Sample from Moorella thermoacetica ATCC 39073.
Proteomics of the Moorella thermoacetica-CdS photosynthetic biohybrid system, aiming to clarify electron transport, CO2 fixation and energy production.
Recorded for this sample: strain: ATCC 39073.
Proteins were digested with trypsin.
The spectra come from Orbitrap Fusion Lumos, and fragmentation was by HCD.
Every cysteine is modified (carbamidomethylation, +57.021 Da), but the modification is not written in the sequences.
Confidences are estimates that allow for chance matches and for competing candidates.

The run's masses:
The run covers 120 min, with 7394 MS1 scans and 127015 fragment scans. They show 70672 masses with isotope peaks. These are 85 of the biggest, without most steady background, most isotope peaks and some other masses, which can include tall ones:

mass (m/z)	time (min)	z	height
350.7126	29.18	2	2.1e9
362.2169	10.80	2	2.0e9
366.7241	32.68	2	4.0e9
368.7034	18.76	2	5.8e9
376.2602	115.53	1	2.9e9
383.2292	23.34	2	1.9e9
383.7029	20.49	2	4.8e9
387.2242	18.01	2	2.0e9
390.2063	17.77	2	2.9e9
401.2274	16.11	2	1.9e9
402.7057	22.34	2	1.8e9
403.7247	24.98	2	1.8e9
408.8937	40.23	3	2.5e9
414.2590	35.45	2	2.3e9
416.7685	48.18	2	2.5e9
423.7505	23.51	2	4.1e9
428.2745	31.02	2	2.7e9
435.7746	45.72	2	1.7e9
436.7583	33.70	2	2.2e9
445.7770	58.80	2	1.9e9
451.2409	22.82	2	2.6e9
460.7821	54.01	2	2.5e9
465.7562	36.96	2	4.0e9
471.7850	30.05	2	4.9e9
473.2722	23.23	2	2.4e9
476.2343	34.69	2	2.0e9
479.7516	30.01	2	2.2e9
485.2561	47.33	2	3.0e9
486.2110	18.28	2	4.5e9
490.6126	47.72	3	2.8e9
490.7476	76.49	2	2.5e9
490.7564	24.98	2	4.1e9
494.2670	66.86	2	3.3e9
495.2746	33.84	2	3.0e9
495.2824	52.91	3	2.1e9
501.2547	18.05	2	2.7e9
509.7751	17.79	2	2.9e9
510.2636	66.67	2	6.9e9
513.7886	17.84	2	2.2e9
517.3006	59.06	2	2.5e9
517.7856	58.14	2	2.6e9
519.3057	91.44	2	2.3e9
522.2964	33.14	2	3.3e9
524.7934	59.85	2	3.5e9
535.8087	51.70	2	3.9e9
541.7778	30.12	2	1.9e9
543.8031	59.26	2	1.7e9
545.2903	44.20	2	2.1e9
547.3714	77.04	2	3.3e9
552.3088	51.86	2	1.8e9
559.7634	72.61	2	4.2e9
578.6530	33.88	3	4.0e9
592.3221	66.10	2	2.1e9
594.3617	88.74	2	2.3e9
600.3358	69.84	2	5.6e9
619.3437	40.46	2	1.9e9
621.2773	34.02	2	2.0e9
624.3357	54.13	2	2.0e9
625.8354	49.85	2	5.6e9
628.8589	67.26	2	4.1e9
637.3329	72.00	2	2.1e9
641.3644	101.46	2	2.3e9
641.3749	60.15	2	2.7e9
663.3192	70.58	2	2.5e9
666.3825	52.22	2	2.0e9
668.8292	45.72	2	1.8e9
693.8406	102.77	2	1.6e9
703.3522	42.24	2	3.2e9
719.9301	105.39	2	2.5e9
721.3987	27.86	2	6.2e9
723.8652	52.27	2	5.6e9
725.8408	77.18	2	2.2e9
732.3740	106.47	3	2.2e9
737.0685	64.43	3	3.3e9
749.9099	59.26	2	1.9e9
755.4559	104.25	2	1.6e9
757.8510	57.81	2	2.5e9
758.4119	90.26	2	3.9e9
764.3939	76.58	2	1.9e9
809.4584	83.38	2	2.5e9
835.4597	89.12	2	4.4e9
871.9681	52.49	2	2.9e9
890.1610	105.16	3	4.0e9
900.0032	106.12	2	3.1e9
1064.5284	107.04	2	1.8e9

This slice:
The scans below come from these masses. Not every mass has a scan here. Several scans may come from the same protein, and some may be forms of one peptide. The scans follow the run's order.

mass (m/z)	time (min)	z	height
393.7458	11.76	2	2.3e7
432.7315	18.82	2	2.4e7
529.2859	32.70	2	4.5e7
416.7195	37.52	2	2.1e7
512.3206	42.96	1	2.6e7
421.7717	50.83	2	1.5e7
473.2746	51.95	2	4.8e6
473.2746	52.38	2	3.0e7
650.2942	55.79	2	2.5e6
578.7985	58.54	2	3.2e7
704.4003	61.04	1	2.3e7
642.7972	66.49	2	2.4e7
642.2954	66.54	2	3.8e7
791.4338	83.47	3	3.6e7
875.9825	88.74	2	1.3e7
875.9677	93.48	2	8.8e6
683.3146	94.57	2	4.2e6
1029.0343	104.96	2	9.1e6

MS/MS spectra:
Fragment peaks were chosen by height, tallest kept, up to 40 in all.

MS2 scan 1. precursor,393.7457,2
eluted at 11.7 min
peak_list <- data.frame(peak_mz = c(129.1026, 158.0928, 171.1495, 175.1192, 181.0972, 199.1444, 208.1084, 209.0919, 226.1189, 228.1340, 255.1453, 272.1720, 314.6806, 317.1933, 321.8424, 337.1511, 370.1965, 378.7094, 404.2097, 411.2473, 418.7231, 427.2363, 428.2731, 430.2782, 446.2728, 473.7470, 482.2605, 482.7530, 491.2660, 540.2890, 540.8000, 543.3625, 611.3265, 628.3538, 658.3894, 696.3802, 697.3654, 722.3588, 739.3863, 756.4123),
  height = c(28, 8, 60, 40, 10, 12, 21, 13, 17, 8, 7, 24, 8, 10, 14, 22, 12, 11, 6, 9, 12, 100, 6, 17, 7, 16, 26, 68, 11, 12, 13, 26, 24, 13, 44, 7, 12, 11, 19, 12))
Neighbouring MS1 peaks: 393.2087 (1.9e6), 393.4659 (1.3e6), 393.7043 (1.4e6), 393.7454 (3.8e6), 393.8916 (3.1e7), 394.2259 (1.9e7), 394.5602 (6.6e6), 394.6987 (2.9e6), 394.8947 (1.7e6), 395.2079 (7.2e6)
Putative IDs:
1. KDIIAAR (99%)
Protein: Sulfonate/nitrate transport system ATP-binding protein (Moth_0414, Q2RLE4)
Fragment ions: 175.1192 = y1; 317.1933 = y3; 430.2782 = y4; 543.3625 = y5; 658.3894 = y6; 158.0928 = y1-NH3; 226.1189 = b2-H2O

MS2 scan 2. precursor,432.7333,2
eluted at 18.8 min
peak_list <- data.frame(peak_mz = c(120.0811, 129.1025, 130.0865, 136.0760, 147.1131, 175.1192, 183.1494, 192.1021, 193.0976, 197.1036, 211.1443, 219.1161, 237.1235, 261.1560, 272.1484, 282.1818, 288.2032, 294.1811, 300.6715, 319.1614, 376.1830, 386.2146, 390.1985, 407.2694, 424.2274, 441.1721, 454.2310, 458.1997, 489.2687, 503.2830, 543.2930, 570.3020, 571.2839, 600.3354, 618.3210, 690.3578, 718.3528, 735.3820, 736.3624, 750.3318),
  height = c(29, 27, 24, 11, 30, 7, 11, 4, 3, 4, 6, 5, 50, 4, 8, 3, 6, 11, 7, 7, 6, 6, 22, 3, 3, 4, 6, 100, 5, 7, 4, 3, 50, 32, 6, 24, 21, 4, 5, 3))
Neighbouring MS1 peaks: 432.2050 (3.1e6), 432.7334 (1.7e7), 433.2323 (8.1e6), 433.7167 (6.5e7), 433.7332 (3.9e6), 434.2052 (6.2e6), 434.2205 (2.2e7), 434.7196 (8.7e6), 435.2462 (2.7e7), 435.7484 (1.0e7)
Putative IDs:
1. GREDIFK (95%)
Protein: Sulfonate/nitrate transport system ATP-binding protein (Moth_0414, Q2RLE4)
Fragment ions: 147.1131 = y1; 294.1811 = y2; 407.2694 = y3; 458.1997 = b4; 571.2839 = b5; 718.3528 = b6; 129.1025 = y1-H2O; 130.0865 = y1-NH3; 197.1036 = b2-NH3; 441.1721 = b4-NH3; 543.2930 = a5; 690.3578 = a6; 120.0811 = imm. F
Probably mixed in: TYPIAGDK, charge 2, m/z 432.73; its peaks: 319.1614 = y3; 390.1985 = y4; 503.2830 = y5; 600.3354 = y6

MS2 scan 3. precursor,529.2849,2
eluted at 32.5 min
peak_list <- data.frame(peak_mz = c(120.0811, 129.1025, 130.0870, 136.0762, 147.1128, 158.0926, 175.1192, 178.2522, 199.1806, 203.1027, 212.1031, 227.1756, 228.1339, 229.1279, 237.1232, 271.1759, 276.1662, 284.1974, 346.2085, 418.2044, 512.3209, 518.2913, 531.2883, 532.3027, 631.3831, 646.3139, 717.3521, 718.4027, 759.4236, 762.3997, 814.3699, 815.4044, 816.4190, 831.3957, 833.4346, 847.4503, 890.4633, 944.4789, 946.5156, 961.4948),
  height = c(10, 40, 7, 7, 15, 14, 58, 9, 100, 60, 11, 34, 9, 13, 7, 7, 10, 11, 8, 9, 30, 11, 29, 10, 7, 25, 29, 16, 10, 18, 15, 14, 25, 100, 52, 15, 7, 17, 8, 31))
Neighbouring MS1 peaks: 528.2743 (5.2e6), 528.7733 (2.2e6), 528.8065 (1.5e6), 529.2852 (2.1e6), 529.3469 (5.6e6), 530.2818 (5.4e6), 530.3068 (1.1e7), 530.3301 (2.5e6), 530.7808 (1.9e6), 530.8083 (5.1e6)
Putative IDs:
1. LLNADINER (99%)
Protein: Sulfonate/nitrate transport system ATP-binding protein (Moth_0414, Q2RLE4)
Fragment ions: 175.1192 = y1; 418.2044 = y3; 531.2883 = y4; 646.3139 = y5; 717.3521 = y6; 831.3957 = y7; 944.4789 = y8; 227.1756 = b2; 158.0926 = y1-NH3; 814.3699 = y7-NH3; 199.1806 = a2; 228.1339 = internal LN

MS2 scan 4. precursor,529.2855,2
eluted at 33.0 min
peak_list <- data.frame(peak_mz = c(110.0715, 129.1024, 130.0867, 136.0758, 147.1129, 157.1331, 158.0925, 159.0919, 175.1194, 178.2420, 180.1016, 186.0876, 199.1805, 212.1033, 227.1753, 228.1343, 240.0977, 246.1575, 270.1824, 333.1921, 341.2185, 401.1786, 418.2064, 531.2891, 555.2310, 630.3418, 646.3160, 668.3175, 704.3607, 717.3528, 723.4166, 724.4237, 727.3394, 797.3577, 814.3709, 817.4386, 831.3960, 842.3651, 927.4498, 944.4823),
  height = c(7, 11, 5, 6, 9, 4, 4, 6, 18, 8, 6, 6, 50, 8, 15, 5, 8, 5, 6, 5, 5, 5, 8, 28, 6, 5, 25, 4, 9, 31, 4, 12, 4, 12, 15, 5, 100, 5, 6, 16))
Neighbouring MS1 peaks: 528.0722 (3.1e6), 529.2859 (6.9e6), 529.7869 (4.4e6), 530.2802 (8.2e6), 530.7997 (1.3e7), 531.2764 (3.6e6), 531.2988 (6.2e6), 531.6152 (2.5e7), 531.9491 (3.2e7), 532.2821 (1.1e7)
Same precursor as scan 3 and at about the same time. Recurring here: scan 3's b2, y1, y3, y4, y5, y6, y7 and y8.
Putative IDs:
1. LLNADINER (99%)
Protein: Sulfonate/nitrate transport system ATP-binding protein (Moth_0414, Q2RLE4)
Fragment ions: 175.1194 = y1; 418.2064 = y3; 531.2891 = y4; 646.3160 = y5; 717.3528 = y6; 831.3960 = y7; 944.4823 = y8; 227.1753 = b2; 341.2185 = b3; 158.0925 = y1-NH3; 401.1786 = y3-NH3; 814.3709 = y7-NH3; 927.4498 = y8-NH3; 199.1805 = a2; 186.0876 = internal NA; 228.1343 = internal LN

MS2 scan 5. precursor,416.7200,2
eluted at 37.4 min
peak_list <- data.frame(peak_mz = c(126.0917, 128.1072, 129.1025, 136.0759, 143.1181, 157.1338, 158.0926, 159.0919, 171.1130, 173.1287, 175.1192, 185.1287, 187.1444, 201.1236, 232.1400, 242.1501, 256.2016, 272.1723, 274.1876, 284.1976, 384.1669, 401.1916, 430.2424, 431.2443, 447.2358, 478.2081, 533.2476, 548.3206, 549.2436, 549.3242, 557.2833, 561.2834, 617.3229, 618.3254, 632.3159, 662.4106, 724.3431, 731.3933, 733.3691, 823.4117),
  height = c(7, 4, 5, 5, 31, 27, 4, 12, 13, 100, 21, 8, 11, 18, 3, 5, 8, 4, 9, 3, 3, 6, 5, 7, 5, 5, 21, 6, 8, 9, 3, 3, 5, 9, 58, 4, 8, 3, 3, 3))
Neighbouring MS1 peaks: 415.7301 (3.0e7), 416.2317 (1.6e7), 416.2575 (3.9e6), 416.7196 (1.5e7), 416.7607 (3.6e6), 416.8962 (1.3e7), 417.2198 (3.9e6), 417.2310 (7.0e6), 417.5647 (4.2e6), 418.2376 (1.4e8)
Putative IDs:
1. TVVDWGR (95%)
Protein: Sulfonate/nitrate transport system ATP-binding protein (Moth_0414, Q2RLE4)
Fragment ions: 175.1192 = y1; 232.1400 = y2; 533.2476 = y4; 632.3159 = y5; 201.1236 = b2; 158.0926 = y1-NH3; 401.1916 = y3-NH3; 173.1287 = a2; 159.0919 = imm. W

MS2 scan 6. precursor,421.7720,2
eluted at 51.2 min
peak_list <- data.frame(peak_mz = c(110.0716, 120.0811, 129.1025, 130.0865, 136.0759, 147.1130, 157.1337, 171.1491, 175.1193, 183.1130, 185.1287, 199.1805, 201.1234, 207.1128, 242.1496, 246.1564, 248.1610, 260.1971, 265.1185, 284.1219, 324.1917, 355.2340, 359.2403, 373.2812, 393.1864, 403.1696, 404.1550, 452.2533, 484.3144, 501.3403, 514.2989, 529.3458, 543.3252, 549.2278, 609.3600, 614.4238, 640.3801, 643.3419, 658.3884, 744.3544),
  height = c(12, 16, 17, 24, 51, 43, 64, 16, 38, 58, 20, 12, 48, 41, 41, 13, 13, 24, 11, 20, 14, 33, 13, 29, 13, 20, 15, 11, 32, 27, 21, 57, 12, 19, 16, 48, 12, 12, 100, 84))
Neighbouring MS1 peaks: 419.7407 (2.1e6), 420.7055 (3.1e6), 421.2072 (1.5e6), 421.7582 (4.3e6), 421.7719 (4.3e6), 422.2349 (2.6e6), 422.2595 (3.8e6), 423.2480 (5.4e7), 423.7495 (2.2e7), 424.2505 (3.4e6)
Putative IDs:
1. EVLQLIK (99%)
Protein: Sulfonate/nitrate transport system ATP-binding protein (Moth_0414, Q2RLE4)
Fragment ions: 147.1130 = y1; 260.1971 = y2; 373.2812 = y3; 501.3403 = y4; 614.4238 = y5; 129.1025 = y1-H2O; 130.0865 = y1-NH3; 484.3144 = y4-NH3; 324.1917 = b3-H2O; 452.2533 = b4-H2O; 201.1234 = a2; 355.2340 = internal LQL

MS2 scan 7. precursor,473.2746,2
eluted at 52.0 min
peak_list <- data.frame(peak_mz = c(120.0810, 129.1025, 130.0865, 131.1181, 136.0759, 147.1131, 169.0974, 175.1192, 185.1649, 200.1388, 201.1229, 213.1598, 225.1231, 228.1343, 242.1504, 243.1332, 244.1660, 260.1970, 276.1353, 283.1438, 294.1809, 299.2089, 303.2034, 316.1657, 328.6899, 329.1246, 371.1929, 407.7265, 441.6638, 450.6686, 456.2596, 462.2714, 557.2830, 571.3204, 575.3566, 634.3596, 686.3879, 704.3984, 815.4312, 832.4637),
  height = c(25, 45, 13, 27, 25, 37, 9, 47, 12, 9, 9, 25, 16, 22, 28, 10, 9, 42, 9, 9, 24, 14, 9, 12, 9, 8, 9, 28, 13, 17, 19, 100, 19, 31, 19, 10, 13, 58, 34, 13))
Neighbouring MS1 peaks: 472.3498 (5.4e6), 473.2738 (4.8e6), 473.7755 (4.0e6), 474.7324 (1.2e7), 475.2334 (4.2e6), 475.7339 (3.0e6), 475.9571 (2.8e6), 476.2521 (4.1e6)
Putative IDs:
1. LQELPAFK (99%)
Protein: Sulfonate/nitrate transport system ATP-binding protein (Moth_0414, Q2RLE4)
Fragment ions: 147.1131 = y1; 294.1809 = y2; 462.2714 = y4; 575.3566 = y5; 704.3984 = y6; 832.4637 = y7; 242.1504 = b2; 371.1929 = b3; 129.1025 = y1-H2O; 130.0865 = y1-NH3; 686.3879 = y6-H2O; 815.4312 = y7-NH3; 407.7265 = y7-H2O++; 225.1231 = b2-NH3; 634.3596 = b6-H2O; 169.0974 = internal PA; 243.1332 = internal EL; 316.1657 = internal PAF; 120.0810 = imm. F

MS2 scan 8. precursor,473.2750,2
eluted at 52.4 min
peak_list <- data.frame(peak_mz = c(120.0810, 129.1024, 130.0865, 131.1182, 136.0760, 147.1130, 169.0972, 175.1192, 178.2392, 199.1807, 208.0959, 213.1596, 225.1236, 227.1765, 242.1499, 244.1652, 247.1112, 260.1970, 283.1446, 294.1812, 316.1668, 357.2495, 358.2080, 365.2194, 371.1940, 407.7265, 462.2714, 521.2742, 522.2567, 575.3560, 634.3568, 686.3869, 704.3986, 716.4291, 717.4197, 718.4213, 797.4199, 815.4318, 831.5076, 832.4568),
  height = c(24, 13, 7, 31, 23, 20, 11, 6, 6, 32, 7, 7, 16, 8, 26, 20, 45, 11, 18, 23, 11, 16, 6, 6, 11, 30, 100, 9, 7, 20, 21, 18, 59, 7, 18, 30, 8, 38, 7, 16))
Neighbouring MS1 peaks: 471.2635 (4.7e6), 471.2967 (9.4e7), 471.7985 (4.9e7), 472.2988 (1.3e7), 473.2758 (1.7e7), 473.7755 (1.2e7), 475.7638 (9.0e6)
The same precursor as scan 7 and at about the same time. Shared peaks include scan 7's b2, b3, y1, y2, y4, y5, y6 and y7.
Putative IDs:
1. LQELPAFK (99%)
Protein: Sulfonate/nitrate transport system ATP-binding protein (Moth_0414, Q2RLE4)
Fragment ions: 147.1130 = y1; 294.1812 = y2; 365.2194 = y3; 462.2714 = y4; 575.3560 = y5; 704.3986 = y6; 832.4568 = y7; 242.1499 = b2; 371.1940 = b3; 129.1024 = y1-H2O; 130.0865 = y1-NH3; 686.3869 = y6-H2O; 815.4318 = y7-NH3; 407.7265 = y7-H2O++; 225.1236 = b2-NH3; 634.3568 = b6-H2O; 169.0972 = internal PA; 316.1668 = internal PAF; 120.0810 = imm. F

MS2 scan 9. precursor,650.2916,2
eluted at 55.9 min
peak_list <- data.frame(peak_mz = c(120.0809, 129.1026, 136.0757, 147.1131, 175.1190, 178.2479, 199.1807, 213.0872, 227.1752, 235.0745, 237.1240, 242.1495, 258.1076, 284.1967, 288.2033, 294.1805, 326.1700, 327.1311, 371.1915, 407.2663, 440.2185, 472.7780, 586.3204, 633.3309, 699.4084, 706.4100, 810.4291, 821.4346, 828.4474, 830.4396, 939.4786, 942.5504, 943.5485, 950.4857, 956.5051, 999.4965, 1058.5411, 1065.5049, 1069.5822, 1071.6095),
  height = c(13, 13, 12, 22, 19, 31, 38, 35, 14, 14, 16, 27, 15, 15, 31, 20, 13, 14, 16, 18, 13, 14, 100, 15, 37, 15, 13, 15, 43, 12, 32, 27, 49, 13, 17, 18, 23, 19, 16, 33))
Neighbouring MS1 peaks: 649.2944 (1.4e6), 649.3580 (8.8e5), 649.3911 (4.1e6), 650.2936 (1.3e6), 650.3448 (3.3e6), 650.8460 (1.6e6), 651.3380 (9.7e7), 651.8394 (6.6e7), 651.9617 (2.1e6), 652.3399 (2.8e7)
Putative IDs:
1. M(+15.99)SDEDAEVLFK (99%)
Protein: Sulfonate/nitrate transport system ATP-binding protein (Moth_0414, Q2RLE4)
Fragment ions: 147.1131 = y1; 294.1805 = y2; 407.2663 = y3; 706.4100 = y6; 821.4346 = y7; 950.4857 = y8; 1065.5049 = y9; 235.0745 = b2; 129.1026 = y1-H2O; 120.0809 = imm. F

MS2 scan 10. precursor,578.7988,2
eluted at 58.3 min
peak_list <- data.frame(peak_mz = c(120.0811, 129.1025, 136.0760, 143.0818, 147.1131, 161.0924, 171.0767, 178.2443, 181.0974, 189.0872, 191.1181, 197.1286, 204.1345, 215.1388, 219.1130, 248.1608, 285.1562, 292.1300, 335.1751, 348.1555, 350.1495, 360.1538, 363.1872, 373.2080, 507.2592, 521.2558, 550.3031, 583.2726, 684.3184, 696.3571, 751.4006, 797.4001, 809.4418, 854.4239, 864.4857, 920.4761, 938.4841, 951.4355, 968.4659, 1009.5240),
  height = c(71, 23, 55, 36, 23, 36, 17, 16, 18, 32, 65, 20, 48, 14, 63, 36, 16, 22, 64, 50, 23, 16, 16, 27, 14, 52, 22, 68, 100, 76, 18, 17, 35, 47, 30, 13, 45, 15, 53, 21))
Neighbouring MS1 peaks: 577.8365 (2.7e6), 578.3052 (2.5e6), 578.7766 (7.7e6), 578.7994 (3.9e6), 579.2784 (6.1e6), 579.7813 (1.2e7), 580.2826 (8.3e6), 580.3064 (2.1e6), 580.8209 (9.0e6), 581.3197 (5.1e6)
Putative IDs:
1. FAEIIGYDTK (99%)
Protein: Sulfonate/nitrate transport system ATP-binding protein (Moth_0414, Q2RLE4)
Fragment ions: 147.1131 = y1; 248.1608 = y2; 363.1872 = y3; 583.2726 = y5; 696.3571 = y6; 809.4418 = y7; 938.4841 = y8; 1009.5240 = y9; 219.1130 = b2; 348.1555 = b3; 129.1025 = y1-H2O; 920.4761 = y8-H2O; 191.1181 = a2; 120.0811 = imm. F; 136.0760 = imm. Y

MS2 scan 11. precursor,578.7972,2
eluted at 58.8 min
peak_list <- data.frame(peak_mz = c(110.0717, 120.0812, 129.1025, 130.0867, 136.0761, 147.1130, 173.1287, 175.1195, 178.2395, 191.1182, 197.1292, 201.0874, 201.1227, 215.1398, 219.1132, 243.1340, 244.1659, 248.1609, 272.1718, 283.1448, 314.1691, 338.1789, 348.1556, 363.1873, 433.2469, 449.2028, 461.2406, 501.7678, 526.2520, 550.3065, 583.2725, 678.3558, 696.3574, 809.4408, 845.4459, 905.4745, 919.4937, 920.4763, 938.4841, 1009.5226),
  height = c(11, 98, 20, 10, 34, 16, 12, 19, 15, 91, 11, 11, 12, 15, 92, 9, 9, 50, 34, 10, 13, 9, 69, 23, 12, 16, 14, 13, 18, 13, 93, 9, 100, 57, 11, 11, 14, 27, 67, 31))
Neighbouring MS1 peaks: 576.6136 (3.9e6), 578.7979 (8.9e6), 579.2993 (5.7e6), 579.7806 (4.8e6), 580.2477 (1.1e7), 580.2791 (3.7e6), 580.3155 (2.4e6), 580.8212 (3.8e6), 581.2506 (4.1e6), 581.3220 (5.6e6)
Same precursor as scan 10 and at about the same time. Shared peaks include that scan's y1, y2, y3, y5, y6, y7, y8 and y9.
Putative IDs:
1. FAEIIGYDTK (99%)
Protein: Sulfonate/nitrate transport system ATP-binding protein (Moth_0414, Q2RLE4)
Fragment ions: 147.1130 = y1; 248.1609 = y2; 363.1873 = y3; 526.2520 = y4; 583.2725 = y5; 696.3574 = y6; 809.4408 = y7; 938.4841 = y8; 1009.5226 = y9; 219.1132 = b2; 348.1556 = b3; 461.2406 = b4; 129.1025 = y1-H2O; 130.0867 = y1-NH3; 920.4763 = y8-H2O; 191.1182 = a2; 433.2469 = a4; 201.0874 = internal AE; 215.1398 = internal EI-CO; 243.1340 = internal EI; 314.1691 = internal AEI; 449.2028 = internal IGYD; 120.0812 = imm. F; 136.0761 = imm. Y

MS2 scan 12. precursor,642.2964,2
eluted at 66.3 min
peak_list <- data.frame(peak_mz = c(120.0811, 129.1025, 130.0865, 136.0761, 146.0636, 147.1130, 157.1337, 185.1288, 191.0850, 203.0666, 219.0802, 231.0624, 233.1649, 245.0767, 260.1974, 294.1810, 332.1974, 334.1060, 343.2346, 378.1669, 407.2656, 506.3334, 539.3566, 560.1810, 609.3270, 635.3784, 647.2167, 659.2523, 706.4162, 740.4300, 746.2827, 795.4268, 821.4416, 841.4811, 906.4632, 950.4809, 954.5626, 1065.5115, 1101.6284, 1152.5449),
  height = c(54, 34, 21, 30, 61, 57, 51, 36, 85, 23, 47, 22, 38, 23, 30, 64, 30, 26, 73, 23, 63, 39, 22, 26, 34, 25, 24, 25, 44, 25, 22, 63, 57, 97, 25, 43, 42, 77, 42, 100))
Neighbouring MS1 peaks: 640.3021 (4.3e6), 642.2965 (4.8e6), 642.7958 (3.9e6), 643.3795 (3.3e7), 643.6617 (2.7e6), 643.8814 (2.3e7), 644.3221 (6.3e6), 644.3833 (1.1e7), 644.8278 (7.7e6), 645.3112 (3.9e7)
Against scan 9, this peptide measures about 15.99 Da lighter. The peaks in common include that scan's y1, y2, y3, y6, y7, y8 and y9. Shifted by that mass: that scan's b2 to 219.0802.
Putative IDs:
1. MSDEDAEVLFK (99%)
Protein: Sulfonate/nitrate transport system ATP-binding protein (Moth_0414, Q2RLE4)
Fragment ions: 147.1130 = y1; 294.1810 = y2; 407.2656 = y3; 506.3334 = y4; 635.3784 = y5; 706.4162 = y6; 821.4416 = y7; 950.4809 = y8; 1065.5115 = y9; 1152.5449 = y10; 219.0802 = b2; 334.1060 = b3; 129.1025 = y1-H2O; 130.0865 = y1-NH3; 191.0850 = a2; 203.0666 = internal SD; 245.0767 = internal DE; 120.0811 = imm. F

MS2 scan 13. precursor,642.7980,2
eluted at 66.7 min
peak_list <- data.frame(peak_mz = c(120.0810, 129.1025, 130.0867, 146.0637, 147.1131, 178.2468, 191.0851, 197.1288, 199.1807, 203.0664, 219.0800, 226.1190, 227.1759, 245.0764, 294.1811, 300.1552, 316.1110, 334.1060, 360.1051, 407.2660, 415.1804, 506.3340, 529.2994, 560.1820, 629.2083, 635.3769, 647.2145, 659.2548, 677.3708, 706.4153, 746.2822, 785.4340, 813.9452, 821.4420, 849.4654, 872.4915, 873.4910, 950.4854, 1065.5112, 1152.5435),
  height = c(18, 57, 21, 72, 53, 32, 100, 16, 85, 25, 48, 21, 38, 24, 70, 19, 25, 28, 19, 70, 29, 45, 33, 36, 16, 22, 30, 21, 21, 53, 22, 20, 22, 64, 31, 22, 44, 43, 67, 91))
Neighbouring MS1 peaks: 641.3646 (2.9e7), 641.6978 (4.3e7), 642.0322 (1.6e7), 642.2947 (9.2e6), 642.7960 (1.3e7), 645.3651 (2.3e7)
Putative IDs:
1. MSDEDAEVLFK isolated at M+1 (99%)
Protein: Sulfonate/nitrate transport system ATP-binding protein (Moth_0414, Q2RLE4)
Fragment ions: 147.1131 = y1; 294.1811 = y2; 407.2660 = y3; 506.3340 = y4; 635.3769 = y5; 706.4153 = y6; 821.4420 = y7; 950.4854 = y8; 1065.5112 = y9; 1152.5435 = y10; 219.0800 = b2; 334.1060 = b3; 129.1025 = y1-H2O; 130.0867 = y1-NH3; 191.0851 = a2; 203.0664 = internal SD; 245.0764 = internal DE; 300.1552 = internal AEV; 360.1051 = internal DED; 415.1804 = internal DAEV; 120.0810 = imm. F

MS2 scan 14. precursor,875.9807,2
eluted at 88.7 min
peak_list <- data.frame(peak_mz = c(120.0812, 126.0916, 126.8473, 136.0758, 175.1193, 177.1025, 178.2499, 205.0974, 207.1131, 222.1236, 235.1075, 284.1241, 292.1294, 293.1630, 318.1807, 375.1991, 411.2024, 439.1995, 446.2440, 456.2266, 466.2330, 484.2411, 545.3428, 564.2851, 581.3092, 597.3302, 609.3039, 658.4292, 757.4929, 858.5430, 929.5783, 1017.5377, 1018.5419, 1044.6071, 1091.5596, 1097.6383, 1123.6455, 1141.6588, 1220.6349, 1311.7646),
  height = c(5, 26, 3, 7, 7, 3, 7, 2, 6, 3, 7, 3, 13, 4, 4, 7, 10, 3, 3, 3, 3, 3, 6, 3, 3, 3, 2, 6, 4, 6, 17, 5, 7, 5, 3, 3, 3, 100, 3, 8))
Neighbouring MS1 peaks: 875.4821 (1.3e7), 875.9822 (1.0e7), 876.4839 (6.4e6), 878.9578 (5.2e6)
Putative IDs:
1. VLGFIETTNGDITLTR isolated at M+1 (50%)
Protein: Sulfonate/nitrate transport system ATP-binding protein (Moth_0414, Q2RLE4), if the peptide is right
Fragment ions: 175.1193 = y1; 1091.5596 = y10; 1220.6349 = y11; 120.0812 = imm. F

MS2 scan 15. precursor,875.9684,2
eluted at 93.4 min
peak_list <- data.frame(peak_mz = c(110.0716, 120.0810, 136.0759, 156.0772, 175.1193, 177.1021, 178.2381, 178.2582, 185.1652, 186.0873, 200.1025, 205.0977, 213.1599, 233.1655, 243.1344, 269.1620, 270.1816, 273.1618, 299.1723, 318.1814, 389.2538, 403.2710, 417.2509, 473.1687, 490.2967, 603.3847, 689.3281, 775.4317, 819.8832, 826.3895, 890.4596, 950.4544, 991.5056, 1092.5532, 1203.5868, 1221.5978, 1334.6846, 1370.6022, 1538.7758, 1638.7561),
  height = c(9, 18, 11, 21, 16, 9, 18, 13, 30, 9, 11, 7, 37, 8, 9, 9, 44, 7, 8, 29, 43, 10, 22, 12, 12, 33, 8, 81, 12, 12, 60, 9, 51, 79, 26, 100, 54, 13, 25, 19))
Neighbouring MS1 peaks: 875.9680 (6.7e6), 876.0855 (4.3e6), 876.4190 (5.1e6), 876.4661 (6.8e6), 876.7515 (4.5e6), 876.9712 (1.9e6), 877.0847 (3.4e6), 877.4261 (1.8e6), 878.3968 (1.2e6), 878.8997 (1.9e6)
Putative IDs:
1. VLGFIETTN(+0.98)GDITLTR (99%)
Protein: Sulfonate/nitrate transport system ATP-binding protein (Moth_0414, Q2RLE4)
Fragment ions: 175.1193 = y1; 389.2538 = y3; 490.2967 = y4; 603.3847 = y5; 775.4317 = y7; 890.4596 = y8; 991.5056 = y9; 1092.5532 = y10; 1221.5978 = y11; 1334.6846 = y12; 1538.7758 = y14; 213.1599 = b2; 270.1816 = b3; 417.2509 = b4; 1203.5868 = y11-H2O; 185.1652 = a2; 177.1021 = internal GF-CO; 205.0977 = internal GF; 243.1344 = internal IE; 318.1814 = internal LGF; 120.0810 = imm. F

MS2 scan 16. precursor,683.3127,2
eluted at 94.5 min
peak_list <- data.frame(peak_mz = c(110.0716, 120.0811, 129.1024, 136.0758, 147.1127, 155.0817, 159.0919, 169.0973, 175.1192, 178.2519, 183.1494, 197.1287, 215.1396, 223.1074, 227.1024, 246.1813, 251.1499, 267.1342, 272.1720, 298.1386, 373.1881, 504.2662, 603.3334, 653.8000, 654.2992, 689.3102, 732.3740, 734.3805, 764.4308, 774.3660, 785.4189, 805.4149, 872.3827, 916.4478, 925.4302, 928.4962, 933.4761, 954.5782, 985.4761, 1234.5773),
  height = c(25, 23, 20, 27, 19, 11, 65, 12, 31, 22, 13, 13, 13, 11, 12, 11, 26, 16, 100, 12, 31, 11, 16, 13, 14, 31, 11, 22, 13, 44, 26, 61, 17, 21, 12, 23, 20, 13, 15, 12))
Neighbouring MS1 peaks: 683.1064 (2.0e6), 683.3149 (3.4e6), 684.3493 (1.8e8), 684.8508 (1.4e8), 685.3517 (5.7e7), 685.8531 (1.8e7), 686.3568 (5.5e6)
Putative IDs:
1. MDWQAMVEEVK (99%)
Protein: DNA polymerase III subunit delta (Moth_0576, Q2RKY3)
Fragment ions: 147.1127 = y1; 246.1813 = y2; 504.2662 = y4; 603.3334 = y5; 734.3805 = y6; 805.4149 = y7; 933.4761 = y8; 1234.5773 = y10; 129.1024 = y1-H2O; 916.4478 = y8-NH3; 159.0919 = imm. W

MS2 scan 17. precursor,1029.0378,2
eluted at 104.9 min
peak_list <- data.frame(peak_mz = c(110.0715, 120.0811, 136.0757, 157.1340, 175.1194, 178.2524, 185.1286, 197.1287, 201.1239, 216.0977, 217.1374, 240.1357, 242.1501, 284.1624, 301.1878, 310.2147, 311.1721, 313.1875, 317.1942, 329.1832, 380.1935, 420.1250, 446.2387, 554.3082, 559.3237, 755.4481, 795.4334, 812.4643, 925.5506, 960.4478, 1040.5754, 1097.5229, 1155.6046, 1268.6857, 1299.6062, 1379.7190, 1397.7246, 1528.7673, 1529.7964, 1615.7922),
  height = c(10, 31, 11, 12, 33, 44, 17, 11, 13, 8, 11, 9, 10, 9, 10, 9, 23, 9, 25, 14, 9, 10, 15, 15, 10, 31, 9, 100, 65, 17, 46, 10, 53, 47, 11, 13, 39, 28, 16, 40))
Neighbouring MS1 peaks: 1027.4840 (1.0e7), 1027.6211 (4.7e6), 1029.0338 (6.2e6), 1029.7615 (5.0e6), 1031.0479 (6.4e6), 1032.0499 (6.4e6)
Putative IDs:
1. LAGSLSMELDDIGPVIEAAR (99%)
Protein: Sulfonate/nitrate transport system ATP-binding protein (Moth_0414, Q2RLE4)
Fragment ions: 175.1194 = y1; 317.1942 = y3; 446.2387 = y4; 559.3237 = y5; 755.4481 = y7; 812.4643 = y8; 925.5506 = y9; 1040.5754 = y10; 1155.6046 = y11; 1268.6857 = y12; 1397.7246 = y13; 1528.7673 = y14; 1615.7922 = y15; 185.1286 = b2; 242.1501 = b3; 329.1832 = b4; 795.4334 = y8-NH3; 1379.7190 = y13-H2O; 311.1721 = b4-H2O; 157.1340 = a2; 301.1878 = a4; 197.1287 = internal PV; 201.1239 = internal SL; 216.0977 = internal AGS; 310.2147 = internal PVI

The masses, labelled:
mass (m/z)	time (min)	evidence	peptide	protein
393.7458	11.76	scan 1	KDIIAAR	Sulfonate/nitrate transport system ATP-binding protein (Q2RLE4)
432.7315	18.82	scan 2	GREDIFK	Sulfonate/nitrate transport system ATP-binding protein (Q2RLE4)
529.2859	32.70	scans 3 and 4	LLNADINER	Sulfonate/nitrate transport system ATP-binding protein (Q2RLE4)
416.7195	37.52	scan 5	TVVDWGR	Sulfonate/nitrate transport system ATP-binding protein (Q2RLE4)
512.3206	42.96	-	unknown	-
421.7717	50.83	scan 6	EVLQLIK	Sulfonate/nitrate transport system ATP-binding protein (Q2RLE4)
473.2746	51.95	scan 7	LQELPAFK	Sulfonate/nitrate transport system ATP-binding protein (Q2RLE4)
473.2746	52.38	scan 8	LQELPAFK	Sulfonate/nitrate transport system ATP-binding protein (Q2RLE4)
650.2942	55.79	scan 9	M(+15.99)SDEDAEVLFK	Sulfonate/nitrate transport system ATP-binding protein (Q2RLE4)
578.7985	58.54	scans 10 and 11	FAEIIGYDTK	Sulfonate/nitrate transport system ATP-binding protein (Q2RLE4)
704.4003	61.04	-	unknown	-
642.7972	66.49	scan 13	MSDEDAEVLFK isolated at M+1	Sulfonate/nitrate transport system ATP-binding protein (Q2RLE4)
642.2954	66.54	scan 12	MSDEDAEVLFK	Sulfonate/nitrate transport system ATP-binding protein (Q2RLE4)
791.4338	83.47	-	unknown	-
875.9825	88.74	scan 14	VLGFIETTNGDITLTR isolated at M+1 (uncertain)	Sulfonate/nitrate transport system ATP-binding protein (Q2RLE4), if the peptide is right
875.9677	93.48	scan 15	VLGFIETTN(+0.98)GDITLTR	Sulfonate/nitrate transport system ATP-binding protein (Q2RLE4)
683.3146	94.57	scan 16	MDWQAMVEEVK	DNA polymerase III subunit delta (Q2RKY3)
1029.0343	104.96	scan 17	LAGSLSMELDDIGPVIEAAR	Sulfonate/nitrate transport system ATP-binding protein (Q2RLE4)

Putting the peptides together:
- Scans 1, 2, 3, 4, 5, 6, 7, 8, 9, 10, 11, 12, 13, 15 and 17: 10 peptides of Sulfonate/nitrate transport system ATP-binding protein (Moth_0414, Q2RLE4). These scans cover residues 14-56, 61-91 and 111-138 of its 148 residues. Scan 14 may belong here too.